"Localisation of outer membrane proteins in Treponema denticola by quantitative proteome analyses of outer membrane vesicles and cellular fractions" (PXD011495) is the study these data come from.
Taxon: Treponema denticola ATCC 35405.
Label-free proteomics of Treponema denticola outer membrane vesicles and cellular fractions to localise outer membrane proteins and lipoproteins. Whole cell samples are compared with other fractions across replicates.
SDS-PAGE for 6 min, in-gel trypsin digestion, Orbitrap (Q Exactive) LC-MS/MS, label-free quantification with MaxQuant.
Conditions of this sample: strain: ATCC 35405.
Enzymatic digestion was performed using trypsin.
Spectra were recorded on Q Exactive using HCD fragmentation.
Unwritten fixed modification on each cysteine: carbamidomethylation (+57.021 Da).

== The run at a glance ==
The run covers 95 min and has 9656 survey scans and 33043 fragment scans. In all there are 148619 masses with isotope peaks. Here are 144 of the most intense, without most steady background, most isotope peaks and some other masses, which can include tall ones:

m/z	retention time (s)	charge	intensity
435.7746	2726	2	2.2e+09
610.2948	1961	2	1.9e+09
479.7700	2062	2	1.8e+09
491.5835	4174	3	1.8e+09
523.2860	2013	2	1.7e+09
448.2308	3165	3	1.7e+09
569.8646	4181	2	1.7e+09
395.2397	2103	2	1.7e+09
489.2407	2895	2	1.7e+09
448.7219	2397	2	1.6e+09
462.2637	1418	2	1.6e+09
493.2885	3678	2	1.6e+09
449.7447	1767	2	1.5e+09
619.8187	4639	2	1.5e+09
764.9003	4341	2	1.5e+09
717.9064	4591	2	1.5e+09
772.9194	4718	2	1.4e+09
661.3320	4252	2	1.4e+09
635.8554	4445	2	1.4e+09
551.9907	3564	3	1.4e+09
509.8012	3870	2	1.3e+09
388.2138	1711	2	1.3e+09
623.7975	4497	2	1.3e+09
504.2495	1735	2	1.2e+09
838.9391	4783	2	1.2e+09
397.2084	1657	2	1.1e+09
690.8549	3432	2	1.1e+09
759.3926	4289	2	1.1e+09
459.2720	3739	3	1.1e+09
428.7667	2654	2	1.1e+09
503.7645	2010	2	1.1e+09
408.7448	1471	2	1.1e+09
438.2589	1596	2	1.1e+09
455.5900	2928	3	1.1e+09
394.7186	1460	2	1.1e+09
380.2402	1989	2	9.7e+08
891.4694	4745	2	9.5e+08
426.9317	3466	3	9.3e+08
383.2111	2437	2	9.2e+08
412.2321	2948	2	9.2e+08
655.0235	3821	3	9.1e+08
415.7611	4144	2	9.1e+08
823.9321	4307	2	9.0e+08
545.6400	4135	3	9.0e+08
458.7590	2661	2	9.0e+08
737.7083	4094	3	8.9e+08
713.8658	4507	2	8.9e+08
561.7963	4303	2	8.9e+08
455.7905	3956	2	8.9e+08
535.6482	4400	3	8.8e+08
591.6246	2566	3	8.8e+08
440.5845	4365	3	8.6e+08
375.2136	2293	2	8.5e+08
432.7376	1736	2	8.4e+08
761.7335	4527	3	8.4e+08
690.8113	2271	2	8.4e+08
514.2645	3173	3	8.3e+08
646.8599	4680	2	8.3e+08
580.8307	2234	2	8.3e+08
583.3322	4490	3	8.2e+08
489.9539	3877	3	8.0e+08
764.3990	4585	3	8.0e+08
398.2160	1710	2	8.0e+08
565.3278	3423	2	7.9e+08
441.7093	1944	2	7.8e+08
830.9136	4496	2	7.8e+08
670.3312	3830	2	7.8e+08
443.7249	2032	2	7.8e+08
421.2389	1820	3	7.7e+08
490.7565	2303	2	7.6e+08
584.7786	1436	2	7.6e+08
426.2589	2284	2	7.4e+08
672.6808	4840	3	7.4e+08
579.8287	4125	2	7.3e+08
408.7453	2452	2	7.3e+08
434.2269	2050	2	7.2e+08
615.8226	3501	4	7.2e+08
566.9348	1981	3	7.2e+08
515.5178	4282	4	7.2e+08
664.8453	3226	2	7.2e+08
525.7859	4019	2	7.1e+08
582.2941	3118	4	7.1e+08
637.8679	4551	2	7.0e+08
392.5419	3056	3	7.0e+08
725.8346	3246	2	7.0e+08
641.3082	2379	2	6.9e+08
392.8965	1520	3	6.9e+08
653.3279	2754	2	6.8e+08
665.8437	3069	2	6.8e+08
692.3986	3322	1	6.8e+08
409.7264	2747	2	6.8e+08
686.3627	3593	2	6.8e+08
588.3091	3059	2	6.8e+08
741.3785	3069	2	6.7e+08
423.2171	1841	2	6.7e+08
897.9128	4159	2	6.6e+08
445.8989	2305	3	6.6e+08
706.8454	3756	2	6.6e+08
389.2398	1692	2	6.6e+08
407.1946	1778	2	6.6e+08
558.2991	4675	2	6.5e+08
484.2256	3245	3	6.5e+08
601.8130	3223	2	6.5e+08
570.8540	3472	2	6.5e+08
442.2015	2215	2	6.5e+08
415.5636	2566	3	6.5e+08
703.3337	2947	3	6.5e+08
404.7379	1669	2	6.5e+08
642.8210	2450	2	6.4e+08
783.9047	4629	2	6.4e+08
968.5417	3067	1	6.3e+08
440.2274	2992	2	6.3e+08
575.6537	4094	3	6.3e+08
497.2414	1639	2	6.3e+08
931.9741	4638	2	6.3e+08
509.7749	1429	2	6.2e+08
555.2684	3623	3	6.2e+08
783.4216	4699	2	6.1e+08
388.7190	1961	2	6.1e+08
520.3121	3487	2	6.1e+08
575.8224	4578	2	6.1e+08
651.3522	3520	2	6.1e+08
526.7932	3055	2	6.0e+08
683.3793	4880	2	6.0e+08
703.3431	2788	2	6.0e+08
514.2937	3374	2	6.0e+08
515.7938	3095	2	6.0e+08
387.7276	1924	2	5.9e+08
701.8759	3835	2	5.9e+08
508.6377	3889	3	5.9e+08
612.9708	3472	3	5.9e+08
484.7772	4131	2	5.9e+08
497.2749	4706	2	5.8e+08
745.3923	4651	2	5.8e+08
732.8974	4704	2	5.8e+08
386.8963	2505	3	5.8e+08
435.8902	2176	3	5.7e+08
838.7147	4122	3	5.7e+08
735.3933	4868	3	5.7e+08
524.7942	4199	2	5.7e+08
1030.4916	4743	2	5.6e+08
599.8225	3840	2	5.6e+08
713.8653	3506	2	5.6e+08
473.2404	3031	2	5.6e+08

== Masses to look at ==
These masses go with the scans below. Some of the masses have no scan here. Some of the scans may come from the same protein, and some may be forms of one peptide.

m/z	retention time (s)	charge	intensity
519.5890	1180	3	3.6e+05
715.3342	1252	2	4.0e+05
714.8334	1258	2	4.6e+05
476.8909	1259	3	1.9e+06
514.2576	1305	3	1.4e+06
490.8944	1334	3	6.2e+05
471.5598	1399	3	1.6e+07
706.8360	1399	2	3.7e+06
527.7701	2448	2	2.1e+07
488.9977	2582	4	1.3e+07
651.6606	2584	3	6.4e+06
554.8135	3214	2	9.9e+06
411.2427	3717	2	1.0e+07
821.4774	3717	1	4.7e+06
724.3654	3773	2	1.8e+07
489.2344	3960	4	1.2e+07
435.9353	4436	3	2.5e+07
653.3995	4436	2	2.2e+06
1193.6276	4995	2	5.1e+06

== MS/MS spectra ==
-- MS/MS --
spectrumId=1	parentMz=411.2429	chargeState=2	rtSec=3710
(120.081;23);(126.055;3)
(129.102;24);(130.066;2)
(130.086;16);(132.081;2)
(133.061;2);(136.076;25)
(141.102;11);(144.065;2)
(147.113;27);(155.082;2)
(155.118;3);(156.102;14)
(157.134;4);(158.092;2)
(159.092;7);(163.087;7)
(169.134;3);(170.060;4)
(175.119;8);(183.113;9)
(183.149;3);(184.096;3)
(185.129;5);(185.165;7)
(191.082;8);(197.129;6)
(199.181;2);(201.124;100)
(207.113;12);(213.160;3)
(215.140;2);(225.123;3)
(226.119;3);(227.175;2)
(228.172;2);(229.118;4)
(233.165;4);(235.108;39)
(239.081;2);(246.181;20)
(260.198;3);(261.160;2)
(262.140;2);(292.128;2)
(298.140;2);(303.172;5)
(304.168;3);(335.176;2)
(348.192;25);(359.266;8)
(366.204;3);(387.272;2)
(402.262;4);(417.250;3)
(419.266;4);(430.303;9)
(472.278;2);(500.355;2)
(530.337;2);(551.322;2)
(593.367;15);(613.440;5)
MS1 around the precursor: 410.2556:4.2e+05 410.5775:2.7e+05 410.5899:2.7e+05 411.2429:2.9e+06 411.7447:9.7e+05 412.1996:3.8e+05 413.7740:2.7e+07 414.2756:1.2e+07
Top hit: DIYALVK (prob. 0.95)
From: Histidine--tRNA ligase (hisS, P60920)
What each peak is: [(129.102, "y1-H2O"), (130.086, "y1-NH3"), (136.076, "immonium Y"), (147.113, "y1"), (157.134, "internal AL-CO"), (185.129, "internal AL"), (185.165, "internal LV-CO"), (201.124, "a2"), (207.113, "internal YA-CO"), (213.160, "internal LV"), (228.172, "y2-H2O"), (229.118, "b2"), (235.108, "internal YA"), (246.181, "y2"), (348.192, "internal IYA"), (359.266, "y3"), (430.303, "y4"), (593.367, "y5")]

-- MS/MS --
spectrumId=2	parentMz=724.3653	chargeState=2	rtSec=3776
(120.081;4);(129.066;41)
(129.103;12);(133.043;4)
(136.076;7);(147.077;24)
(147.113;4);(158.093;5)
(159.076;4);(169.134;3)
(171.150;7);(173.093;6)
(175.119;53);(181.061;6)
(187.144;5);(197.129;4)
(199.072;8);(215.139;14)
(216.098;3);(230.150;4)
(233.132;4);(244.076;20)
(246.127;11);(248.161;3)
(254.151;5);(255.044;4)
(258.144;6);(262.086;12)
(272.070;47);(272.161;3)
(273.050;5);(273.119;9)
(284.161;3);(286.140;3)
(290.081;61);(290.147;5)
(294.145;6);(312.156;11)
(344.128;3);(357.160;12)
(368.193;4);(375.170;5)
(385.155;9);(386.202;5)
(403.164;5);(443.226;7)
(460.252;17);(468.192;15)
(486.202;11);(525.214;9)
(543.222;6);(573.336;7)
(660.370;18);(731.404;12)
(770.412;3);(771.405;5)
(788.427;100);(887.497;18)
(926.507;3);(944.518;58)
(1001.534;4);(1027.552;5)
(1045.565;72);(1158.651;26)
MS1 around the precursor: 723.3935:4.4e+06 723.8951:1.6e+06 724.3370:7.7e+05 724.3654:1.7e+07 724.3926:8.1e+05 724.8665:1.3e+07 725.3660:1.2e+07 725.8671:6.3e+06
Top hit: ECITGVGASIGLDR (prob. 0.99)
From: Histidine--tRNA ligase (hisS, P60920)
What each peak is: [(129.066, "internal GA"), (133.043, "immonium C(cam)"), (158.093, "y1-NH3"), (159.076, "internal TG"), (175.119, "y1"), (187.144, "internal IT-CO"), (197.129, "internal IT-H2O"), (215.139, "internal IT"), (216.098, "internal GAS"), (254.151, "internal ITG-H2O"), (258.144, "internal TGV"), (262.086, "a2"), (272.070, "b2-H2O"), (272.161, "internal ITG"), (273.119, "y2-NH3"), (286.140, "internal GLD"), (290.081, "b2"), (290.147, "y2"), (375.170, "a3"), (385.155, "b3-H2O"), (386.202, "y3-NH3"), (403.164, "b3"), (443.226, "y4-NH3"), (460.252, "y4"), (486.202, "b4-H2O"), (543.222, "b5-H2O"), (573.336, "y5"), (660.370, "y6"), (731.404, "y7"), (770.412, "y8-H2O"), (771.405, "y8-NH3"), (788.427, "y8"), (887.497, "y9"), (926.507, "y10-H2O"), (944.518, "y10"), (1027.552, "y11-H2O"), (1045.565, "y11"), (1158.651, "y12")]

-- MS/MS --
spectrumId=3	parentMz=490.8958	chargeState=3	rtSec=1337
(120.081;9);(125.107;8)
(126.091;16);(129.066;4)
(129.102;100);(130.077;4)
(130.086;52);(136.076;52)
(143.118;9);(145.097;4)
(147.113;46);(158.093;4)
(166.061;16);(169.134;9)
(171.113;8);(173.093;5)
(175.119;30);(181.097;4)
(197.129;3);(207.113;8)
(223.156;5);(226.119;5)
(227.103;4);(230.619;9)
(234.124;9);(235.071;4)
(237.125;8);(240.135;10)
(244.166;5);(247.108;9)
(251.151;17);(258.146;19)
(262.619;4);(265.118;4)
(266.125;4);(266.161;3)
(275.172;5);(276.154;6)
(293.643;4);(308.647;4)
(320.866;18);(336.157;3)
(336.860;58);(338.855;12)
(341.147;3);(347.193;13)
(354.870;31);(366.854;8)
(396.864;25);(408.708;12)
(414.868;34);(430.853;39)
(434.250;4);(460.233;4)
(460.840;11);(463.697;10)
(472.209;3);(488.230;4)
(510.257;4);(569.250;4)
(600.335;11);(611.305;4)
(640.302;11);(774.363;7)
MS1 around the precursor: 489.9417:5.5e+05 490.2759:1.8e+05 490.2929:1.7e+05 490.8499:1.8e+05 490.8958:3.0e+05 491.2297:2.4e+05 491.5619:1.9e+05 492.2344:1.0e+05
Top hit: [+42.0106]-KM[+15.9949]NHQYTYAEK (prob. 0.70); alternatively K[+42.0106]M[+15.9949]NHQYTYAEK (prob. 0.10)
Positional isomers that this scan does not fully resolve.
From: Histidine--tRNA ligase (hisS, P60920), if the peptide is right
What each peak is, taking the likeliest candidate: [(129.102, "y1-H2O"), (130.086, "y1-NH3"), (136.076, "immonium Y"), (143.118, "a1"), (147.113, "y1"), (171.113, "b1"), (258.146, "y2-H2O"), (276.154, "y2"), (336.157, "internal TYA"), (347.193, "y3"), (472.209, "b7-H2O++"), (510.257, "y4"), (569.250, "b4"), (611.305, "y5"), (774.363, "y6")]

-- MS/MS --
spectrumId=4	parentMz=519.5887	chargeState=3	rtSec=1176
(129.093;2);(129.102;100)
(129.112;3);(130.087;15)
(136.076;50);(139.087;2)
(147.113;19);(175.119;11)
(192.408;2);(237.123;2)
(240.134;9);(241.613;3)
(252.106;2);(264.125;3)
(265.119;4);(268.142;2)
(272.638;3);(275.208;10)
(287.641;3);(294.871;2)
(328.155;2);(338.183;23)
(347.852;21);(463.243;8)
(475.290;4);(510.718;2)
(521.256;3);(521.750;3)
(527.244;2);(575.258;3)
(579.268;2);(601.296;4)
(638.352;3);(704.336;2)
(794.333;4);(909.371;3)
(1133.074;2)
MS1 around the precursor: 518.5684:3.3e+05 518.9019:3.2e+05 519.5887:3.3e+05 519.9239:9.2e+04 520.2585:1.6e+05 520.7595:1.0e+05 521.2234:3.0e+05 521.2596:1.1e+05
Top hit: KM[+15.9949]NHQYTYAEKK (prob. 0.99)
From: Histidine--tRNA ligase (hisS, P60920)
What each peak is: [(129.102, "y1-H2O"), (130.087, "y1-NH3"), (136.076, "immonium Y"), (147.113, "y1"), (264.125, "b4++"), (275.208, "y2"), (328.155, "b5++"), (463.243, "b4-CH4SO"), (475.290, "y4"), (527.244, "b4"), (638.352, "y5")]

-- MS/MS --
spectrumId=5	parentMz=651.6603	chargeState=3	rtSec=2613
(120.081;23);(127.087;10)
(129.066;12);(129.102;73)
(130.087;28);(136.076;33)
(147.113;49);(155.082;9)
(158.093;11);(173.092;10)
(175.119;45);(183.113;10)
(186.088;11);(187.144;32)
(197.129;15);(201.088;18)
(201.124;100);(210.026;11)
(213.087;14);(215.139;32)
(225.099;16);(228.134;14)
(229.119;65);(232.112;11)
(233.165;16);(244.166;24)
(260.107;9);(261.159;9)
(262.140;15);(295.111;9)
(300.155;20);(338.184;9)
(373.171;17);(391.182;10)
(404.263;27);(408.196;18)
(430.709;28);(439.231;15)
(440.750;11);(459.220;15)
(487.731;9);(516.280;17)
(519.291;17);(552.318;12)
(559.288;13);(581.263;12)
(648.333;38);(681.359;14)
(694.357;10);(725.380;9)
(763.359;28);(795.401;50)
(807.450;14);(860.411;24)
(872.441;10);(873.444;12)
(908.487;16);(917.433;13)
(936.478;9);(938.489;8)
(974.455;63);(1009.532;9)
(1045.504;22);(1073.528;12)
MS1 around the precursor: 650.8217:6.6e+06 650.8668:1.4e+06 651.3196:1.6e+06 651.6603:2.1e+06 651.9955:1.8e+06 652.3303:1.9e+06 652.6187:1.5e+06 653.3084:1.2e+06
Top hit: TLSHLENLAGGPDEDTKR (prob. 0.99)
From: Histidine--tRNA ligase (hisS, P60920)
What each peak is: [(127.087, "internal GP-CO"), (129.066, "internal AG"), (155.082, "internal GP"), (158.093, "y1-NH3"), (175.119, "y1"), (183.113, "internal LS-H2O"), (186.088, "internal AGG"), (187.144, "a2"), (197.129, "b2-H2O"), (201.124, "internal LS"), (213.087, "internal PD"), (215.139, "b2"), (225.099, "internal SH"), (228.134, "internal NL"), (338.184, "internal LSH"), (404.263, "y3"), (430.709, "y7++"), (439.231, "b4"), (459.220, "y8++"), (487.731, "y9++"), (519.291, "y4"), (552.318, "b5"), (648.333, "y5"), (681.359, "b6"), (763.359, "y6"), (795.401, "b7"), (860.411, "y7"), (908.487, "b8"), (917.433, "y8"), (974.455, "y9")]

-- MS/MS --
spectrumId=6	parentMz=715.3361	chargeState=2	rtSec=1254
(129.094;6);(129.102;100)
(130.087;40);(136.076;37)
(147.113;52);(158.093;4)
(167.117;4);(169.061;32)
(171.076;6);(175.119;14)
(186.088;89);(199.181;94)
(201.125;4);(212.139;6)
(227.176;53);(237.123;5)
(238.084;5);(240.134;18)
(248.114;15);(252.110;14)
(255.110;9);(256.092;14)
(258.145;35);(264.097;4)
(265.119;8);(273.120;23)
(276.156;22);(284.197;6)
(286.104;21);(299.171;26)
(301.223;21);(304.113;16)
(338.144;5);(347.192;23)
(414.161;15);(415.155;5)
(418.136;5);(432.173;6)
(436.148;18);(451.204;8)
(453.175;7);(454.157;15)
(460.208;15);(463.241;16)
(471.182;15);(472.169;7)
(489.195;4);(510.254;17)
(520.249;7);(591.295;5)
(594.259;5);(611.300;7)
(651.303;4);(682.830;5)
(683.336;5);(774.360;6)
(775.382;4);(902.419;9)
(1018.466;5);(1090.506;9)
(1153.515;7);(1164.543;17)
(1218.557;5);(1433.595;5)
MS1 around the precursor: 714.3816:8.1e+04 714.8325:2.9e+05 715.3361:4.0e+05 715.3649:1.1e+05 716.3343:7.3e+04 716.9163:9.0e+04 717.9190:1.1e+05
Top hit: KM[+15.9949]NHQYTYAEK isolated at M+1 (prob. 0.99)
From: Histidine--tRNA ligase (hisS, P60920)
What each peak is: [(129.102, "y1-H2O"), (130.087, "y1-NH3"), (136.076, "immonium Y"), (147.113, "y1"), (212.139, "b2-CH4SO"), (258.145, "y2-H2O"), (276.156, "y2"), (347.192, "y3"), (451.204, "b7-H2O++"), (460.208, "b7++"), (463.241, "b4-CH4SO"), (510.254, "y4"), (520.249, "y8++"), (591.295, "b5-CH4SO"), (611.300, "y5"), (682.830, "p-CH4SO++"), (683.336, "p-CH4SO++ iso1"), (774.360, "y6"), (902.419, "y7"), (1018.466, "b8-CH4SO"), (1153.515, "b9"), (1218.557, "b10-CH4SO")]

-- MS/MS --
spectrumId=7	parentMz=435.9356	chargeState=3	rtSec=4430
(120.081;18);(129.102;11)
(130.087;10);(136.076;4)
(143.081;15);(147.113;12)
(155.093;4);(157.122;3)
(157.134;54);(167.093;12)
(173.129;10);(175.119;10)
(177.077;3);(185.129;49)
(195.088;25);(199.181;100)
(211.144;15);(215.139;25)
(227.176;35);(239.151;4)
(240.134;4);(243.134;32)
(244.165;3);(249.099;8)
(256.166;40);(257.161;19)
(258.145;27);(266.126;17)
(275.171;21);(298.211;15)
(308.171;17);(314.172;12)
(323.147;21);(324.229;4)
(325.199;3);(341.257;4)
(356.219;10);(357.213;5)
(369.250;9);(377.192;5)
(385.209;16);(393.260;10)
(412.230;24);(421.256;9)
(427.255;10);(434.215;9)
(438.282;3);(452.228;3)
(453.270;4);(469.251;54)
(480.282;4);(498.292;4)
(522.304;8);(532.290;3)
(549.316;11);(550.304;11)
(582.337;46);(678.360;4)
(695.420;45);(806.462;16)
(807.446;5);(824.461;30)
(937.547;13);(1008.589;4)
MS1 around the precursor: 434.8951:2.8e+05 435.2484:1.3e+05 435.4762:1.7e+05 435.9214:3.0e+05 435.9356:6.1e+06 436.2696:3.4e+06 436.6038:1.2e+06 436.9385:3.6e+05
Top hit: LLAALELLGHQK (prob. 0.99)
From: Histidine--tRNA ligase (hisS, P60920)
What each peak is: [(129.102, "y1-H2O"), (130.087, "y1-NH3"), (143.081, "internal AA"), (147.113, "y1"), (157.134, "internal LA-CO"), (167.093, "internal GH-CO"), (185.129, "internal LA"), (195.088, "internal GH"), (199.181, "a2"), (215.139, "internal LE-CO"), (227.176, "b2"), (243.134, "internal LE"), (256.166, "internal LAA"), (257.161, "y2-H2O"), (258.145, "y2-NH3"), (266.126, "internal HQ"), (275.171, "y2"), (298.211, "b3"), (308.171, "internal LGH"), (314.172, "internal ALE"), (323.147, "internal GHQ"), (341.257, "a4"), (356.219, "internal LEL"), (369.250, "b4"), (385.209, "internal AALE"), (412.230, "y3"), (421.256, "internal LLGH"), (427.255, "internal ALEL"), (452.228, "y4-NH3"), (469.251, "y4"), (582.337, "y5"), (695.420, "y6"), (824.461, "y7"), (937.547, "y8"), (1008.589, "y9")]

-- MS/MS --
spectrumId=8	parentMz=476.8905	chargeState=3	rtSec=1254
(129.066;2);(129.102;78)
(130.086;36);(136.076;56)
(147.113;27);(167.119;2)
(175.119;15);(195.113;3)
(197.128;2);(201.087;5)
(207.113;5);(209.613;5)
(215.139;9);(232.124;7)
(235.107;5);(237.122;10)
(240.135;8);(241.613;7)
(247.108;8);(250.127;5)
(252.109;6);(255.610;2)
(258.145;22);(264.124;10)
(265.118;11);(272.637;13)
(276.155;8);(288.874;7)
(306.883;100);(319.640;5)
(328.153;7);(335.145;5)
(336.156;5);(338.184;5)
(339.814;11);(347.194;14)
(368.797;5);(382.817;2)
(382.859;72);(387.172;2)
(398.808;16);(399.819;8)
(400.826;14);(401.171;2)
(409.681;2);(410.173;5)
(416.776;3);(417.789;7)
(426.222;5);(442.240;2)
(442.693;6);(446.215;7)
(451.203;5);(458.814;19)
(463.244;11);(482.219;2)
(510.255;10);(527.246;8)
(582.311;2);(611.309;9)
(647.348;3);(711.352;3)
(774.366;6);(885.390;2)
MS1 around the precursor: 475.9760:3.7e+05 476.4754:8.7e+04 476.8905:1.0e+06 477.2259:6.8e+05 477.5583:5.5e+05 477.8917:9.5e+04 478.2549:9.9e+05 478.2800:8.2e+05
Relative to scan 4, the neutral mass is about 128.09 Da lighter. Recurring here: that scan's b4, b4++, b5++ and y1. Moved by the same mass: that scan's y4 to 347.194 (y3 here), y5 to 510.255 (y4 here).
Top hit: KM[+15.9949]NHQYTYAEK (prob. 0.99)
From: Histidine--tRNA ligase (hisS, P60920)
What each peak is: [(129.102, "y1-H2O"), (130.086, "y1-NH3"), (136.076, "immonium Y"), (147.113, "y1"), (255.610, "b4-NH3++"), (258.145, "y2-H2O"), (264.124, "b4++"), (276.155, "y2"), (319.640, "b5-NH3++"), (328.153, "b5++"), (336.156, "internal TYA"), (347.194, "y3"), (401.171, "b6-NH3++"), (409.681, "b6++"), (451.203, "b7-H2O++"), (463.244, "b4-CH4SO"), (510.255, "y4"), (527.246, "b4"), (611.309, "y5"), (774.366, "y6"), (885.390, "y7-NH3")]

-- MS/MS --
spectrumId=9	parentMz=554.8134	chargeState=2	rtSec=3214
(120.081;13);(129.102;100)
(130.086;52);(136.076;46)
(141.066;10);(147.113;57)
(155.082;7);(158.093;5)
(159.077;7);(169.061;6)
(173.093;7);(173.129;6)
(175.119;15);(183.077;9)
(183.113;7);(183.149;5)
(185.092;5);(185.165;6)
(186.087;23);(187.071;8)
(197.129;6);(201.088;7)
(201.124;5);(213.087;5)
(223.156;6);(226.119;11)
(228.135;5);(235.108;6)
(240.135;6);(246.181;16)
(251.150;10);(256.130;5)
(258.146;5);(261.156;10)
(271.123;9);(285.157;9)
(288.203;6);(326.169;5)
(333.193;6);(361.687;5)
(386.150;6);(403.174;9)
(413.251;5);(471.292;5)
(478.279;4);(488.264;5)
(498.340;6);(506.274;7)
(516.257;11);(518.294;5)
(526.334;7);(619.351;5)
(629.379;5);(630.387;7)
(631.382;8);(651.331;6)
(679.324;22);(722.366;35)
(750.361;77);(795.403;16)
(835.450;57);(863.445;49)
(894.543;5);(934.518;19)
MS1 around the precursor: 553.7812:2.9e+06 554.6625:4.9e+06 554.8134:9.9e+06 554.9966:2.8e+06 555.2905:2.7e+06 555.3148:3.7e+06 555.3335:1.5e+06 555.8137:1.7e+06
Against scan 1, the neutral mass is about 287.14 Da heavier. The peaks in common include that scan's y1 and y2. Moved by the same mass: scan 1's b2 to 516.257 (b4 here).
Top hit: MRDIYALVK (prob. 0.99)
From: Histidine--tRNA ligase (hisS, P60920)
What each peak is: [(129.102, "y1-H2O"), (130.086, "y1-NH3"), (136.076, "immonium Y"), (147.113, "y1"), (246.181, "y2"), (271.123, "b2-NH3"), (386.150, "b3-NH3"), (403.174, "b3"), (488.264, "a4"), (516.257, "b4"), (651.331, "a5"), (679.324, "b5"), (722.366, "a6"), (750.361, "b6"), (835.450, "a7"), (863.445, "b7")]
Apparently also in the isolation window: KGQVIPGTLHLGSLNK, 3+, precursor 554.66. Ions: y2 261.156, b4 413.251, y5 518.294, b5 526.334, y6 631.382, b9 894.543

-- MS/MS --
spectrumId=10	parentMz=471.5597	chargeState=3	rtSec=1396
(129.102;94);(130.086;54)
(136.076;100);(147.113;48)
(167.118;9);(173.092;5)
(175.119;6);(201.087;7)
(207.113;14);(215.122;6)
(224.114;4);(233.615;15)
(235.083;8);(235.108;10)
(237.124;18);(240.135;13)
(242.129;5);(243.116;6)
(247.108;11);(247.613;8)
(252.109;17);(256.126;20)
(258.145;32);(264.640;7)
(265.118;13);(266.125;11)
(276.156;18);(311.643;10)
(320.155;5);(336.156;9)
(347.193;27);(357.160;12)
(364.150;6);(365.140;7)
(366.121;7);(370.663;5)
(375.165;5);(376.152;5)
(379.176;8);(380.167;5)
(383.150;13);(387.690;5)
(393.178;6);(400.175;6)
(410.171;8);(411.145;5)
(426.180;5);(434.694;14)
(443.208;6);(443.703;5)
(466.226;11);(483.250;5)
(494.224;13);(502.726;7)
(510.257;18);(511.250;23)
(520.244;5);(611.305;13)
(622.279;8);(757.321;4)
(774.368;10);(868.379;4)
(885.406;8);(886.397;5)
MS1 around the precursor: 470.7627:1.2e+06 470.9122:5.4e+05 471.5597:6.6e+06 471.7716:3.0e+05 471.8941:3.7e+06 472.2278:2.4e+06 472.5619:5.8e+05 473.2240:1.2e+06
Compared with scan 8, this peptide measures about 15.99 Da lighter. Shared peaks include scan 8's y1, y2, y3, y4, y5 and y6. Shifted by that mass, divided by the ion's charge: scan 8's b4 to 511.250, b4++ to 256.126, b5++ to 320.155.
Top hit: KMNHQYTYAEK (prob. 0.99)
From: Histidine--tRNA ligase (hisS, P60920)
What each peak is: [(129.102, "y1-H2O"), (130.086, "y1-NH3"), (136.076, "immonium Y"), (147.113, "y1"), (173.092, "internal AE-CO"), (201.087, "internal AE"), (207.113, "internal YA-CO"), (224.114, "internal NH-CO"), (235.108, "internal YA"), (237.124, "internal YT-CO"), (242.129, "b2-H2O"), (243.116, "b2-NH3"), (247.108, "internal YT-H2O"), (247.613, "b4-NH3++"), (252.109, "internal NH"), (256.126, "b4++"), (258.145, "y2-H2O"), (265.118, "internal YT"), (266.125, "internal HQ"), (276.156, "y2"), (311.643, "b5-NH3++"), (320.155, "b5++"), (336.156, "internal TYA"), (347.193, "y3"), (357.160, "b3-NH3"), (364.150, "internal YAE"), (379.176, "y6-NH3++"), (380.167, "internal NHQ"), (383.150, "internal MNH"), (387.690, "y6++"), (393.178, "b6-NH3++"), (443.208, "b7-H2O++"), (443.703, "b7-NH3++"), (483.250, "a4"), (494.224, "b4-NH3"), (510.257, "y4"), (511.250, "b4"), (520.244, "y8++"), (611.305, "y5"), (622.279, "b5-NH3"), (774.368, "y6"), (885.406, "b7-H2O"), (886.397, "b7-NH3")]

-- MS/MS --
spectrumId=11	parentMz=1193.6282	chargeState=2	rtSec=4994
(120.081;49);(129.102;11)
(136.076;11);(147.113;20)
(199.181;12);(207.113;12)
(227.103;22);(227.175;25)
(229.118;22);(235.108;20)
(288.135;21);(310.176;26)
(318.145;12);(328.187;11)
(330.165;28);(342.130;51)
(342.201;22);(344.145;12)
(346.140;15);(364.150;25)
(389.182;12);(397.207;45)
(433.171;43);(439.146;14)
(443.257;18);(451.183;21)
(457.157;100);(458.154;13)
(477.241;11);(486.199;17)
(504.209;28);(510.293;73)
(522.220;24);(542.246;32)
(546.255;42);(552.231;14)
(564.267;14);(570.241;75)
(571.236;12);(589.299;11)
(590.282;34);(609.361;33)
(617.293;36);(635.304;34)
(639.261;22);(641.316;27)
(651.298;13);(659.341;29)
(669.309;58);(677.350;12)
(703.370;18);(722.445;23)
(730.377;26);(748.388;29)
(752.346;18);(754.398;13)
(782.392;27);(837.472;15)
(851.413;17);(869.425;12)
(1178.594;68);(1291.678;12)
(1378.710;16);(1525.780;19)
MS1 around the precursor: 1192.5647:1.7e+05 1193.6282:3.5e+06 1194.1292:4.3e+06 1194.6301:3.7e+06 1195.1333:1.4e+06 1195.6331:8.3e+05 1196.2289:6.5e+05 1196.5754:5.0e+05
Top hit: ASFTDLLIFSLPEDDLVLSYK (prob. 0.99)
From: Histidine--tRNA ligase (hisS, P60920)
What each peak is: [(120.081, "immonium F"), (129.102, "y1-H2O"), (136.076, "immonium Y"), (147.113, "y1"), (288.135, "b3-H2O"), (310.176, "y2"), (328.187, "internal DLV"), (330.165, "internal TDL"), (342.130, "internal PED"), (342.201, "internal DLL"), (344.145, "internal DDL"), (346.140, "internal FTD-H2O"), (364.150, "internal FTD"), (389.182, "b4-H2O"), (397.207, "y3"), (451.183, "internal SFTD"), (457.157, "internal PEDD"), (504.209, "b5-H2O"), (510.293, "y4"), (522.220, "b5"), (570.241, "internal PEDDL"), (609.361, "y5"), (617.293, "b6-H2O"), (635.304, "b6"), (669.309, "internal PEDDLV"), (722.445, "y6"), (730.377, "b7-H2O"), (748.388, "b7"), (837.472, "y7"), (1178.594, "y10"), (1291.678, "y11"), (1378.710, "y12"), (1525.780, "y13")]

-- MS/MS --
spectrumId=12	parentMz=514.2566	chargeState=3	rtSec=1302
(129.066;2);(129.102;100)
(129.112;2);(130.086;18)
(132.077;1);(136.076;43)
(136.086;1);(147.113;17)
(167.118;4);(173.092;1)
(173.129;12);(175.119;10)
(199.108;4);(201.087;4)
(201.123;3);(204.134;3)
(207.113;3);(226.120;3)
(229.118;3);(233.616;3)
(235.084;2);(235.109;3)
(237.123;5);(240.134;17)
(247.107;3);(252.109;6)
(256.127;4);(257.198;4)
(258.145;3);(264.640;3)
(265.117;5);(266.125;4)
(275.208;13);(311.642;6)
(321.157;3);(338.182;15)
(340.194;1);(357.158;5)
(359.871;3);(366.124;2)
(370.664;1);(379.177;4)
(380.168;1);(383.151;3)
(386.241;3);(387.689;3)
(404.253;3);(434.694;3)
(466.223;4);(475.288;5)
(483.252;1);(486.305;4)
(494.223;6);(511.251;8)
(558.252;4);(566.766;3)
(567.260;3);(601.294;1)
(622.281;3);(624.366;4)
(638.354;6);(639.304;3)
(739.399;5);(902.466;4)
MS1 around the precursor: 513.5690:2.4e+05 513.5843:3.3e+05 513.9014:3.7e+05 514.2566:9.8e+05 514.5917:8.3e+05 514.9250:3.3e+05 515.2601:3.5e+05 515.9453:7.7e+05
Relative to scan 4, this peptide measures about 16.00 Da lighter. Recurring here: that scan's y1, y2, y4 and y5. Moved by the same mass, divided by the ion's charge: that scan's b4 to 511.251, b4++ to 256.127.
Top hit: KMNHQYTYAEKK (prob. 0.99)
From: Histidine--tRNA ligase (hisS, P60920)
What each peak is: [(129.102, "y1-H2O"), (130.086, "y1-NH3"), (136.076, "immonium Y"), (147.113, "y1"), (256.127, "b4++"), (257.198, "y2-H2O"), (275.208, "y2"), (311.642, "b5-NH3++"), (357.158, "b3-NH3"), (380.168, "internal NHQ"), (383.151, "internal MNH"), (386.241, "y3-H2O"), (404.253, "y3"), (475.288, "y4"), (483.252, "a4"), (494.223, "b4-NH3"), (511.251, "b4"), (622.281, "b5-NH3"), (638.354, "y5"), (639.304, "b5"), (739.399, "y6"), (902.466, "y7")]

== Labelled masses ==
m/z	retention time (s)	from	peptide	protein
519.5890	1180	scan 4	KM[+15.9949]NHQYTYAEKK	hisS
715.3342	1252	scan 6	KM[+15.9949]NHQYTYAEK isolated at M+1	hisS
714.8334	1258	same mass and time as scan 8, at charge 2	KM[+15.9949]NHQYTYAEK	hisS
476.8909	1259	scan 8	KM[+15.9949]NHQYTYAEK	hisS
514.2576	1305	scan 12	KMNHQYTYAEKK	hisS
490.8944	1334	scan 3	[+42.0106]-KM[+15.9949]NHQYTYAEK (uncertain)	hisS, if the peptide is right
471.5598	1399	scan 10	KMNHQYTYAEK	hisS
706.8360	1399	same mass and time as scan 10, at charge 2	KMNHQYTYAEK	hisS
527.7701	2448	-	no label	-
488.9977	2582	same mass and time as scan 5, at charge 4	TLSHLENLAGGPDEDTKR	hisS
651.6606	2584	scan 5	TLSHLENLAGGPDEDTKR	hisS
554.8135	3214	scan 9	MRDIYALVK	hisS
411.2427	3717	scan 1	DIYALVK	hisS
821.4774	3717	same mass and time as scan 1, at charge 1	DIYALVK	hisS
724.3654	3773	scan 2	ECITGVGASIGLDR	hisS
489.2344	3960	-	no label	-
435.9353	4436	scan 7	LLAALELLGHQK	hisS
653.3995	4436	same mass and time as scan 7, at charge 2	LLAALELLGHQK	hisS
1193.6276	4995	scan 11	ASFTDLLIFSLPEDDLVLSYK	hisS

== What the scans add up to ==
- Scans 1, 2, 4, 5, 6, 7, 8, 9, 10, 11 and 12: 8 peptides of Histidine--tRNA ligase (hisS, P60920). These scans cover residues 235-261, 316-341, 344-364 and 384-395 of its 448 residues. Scan 3 may belong here too.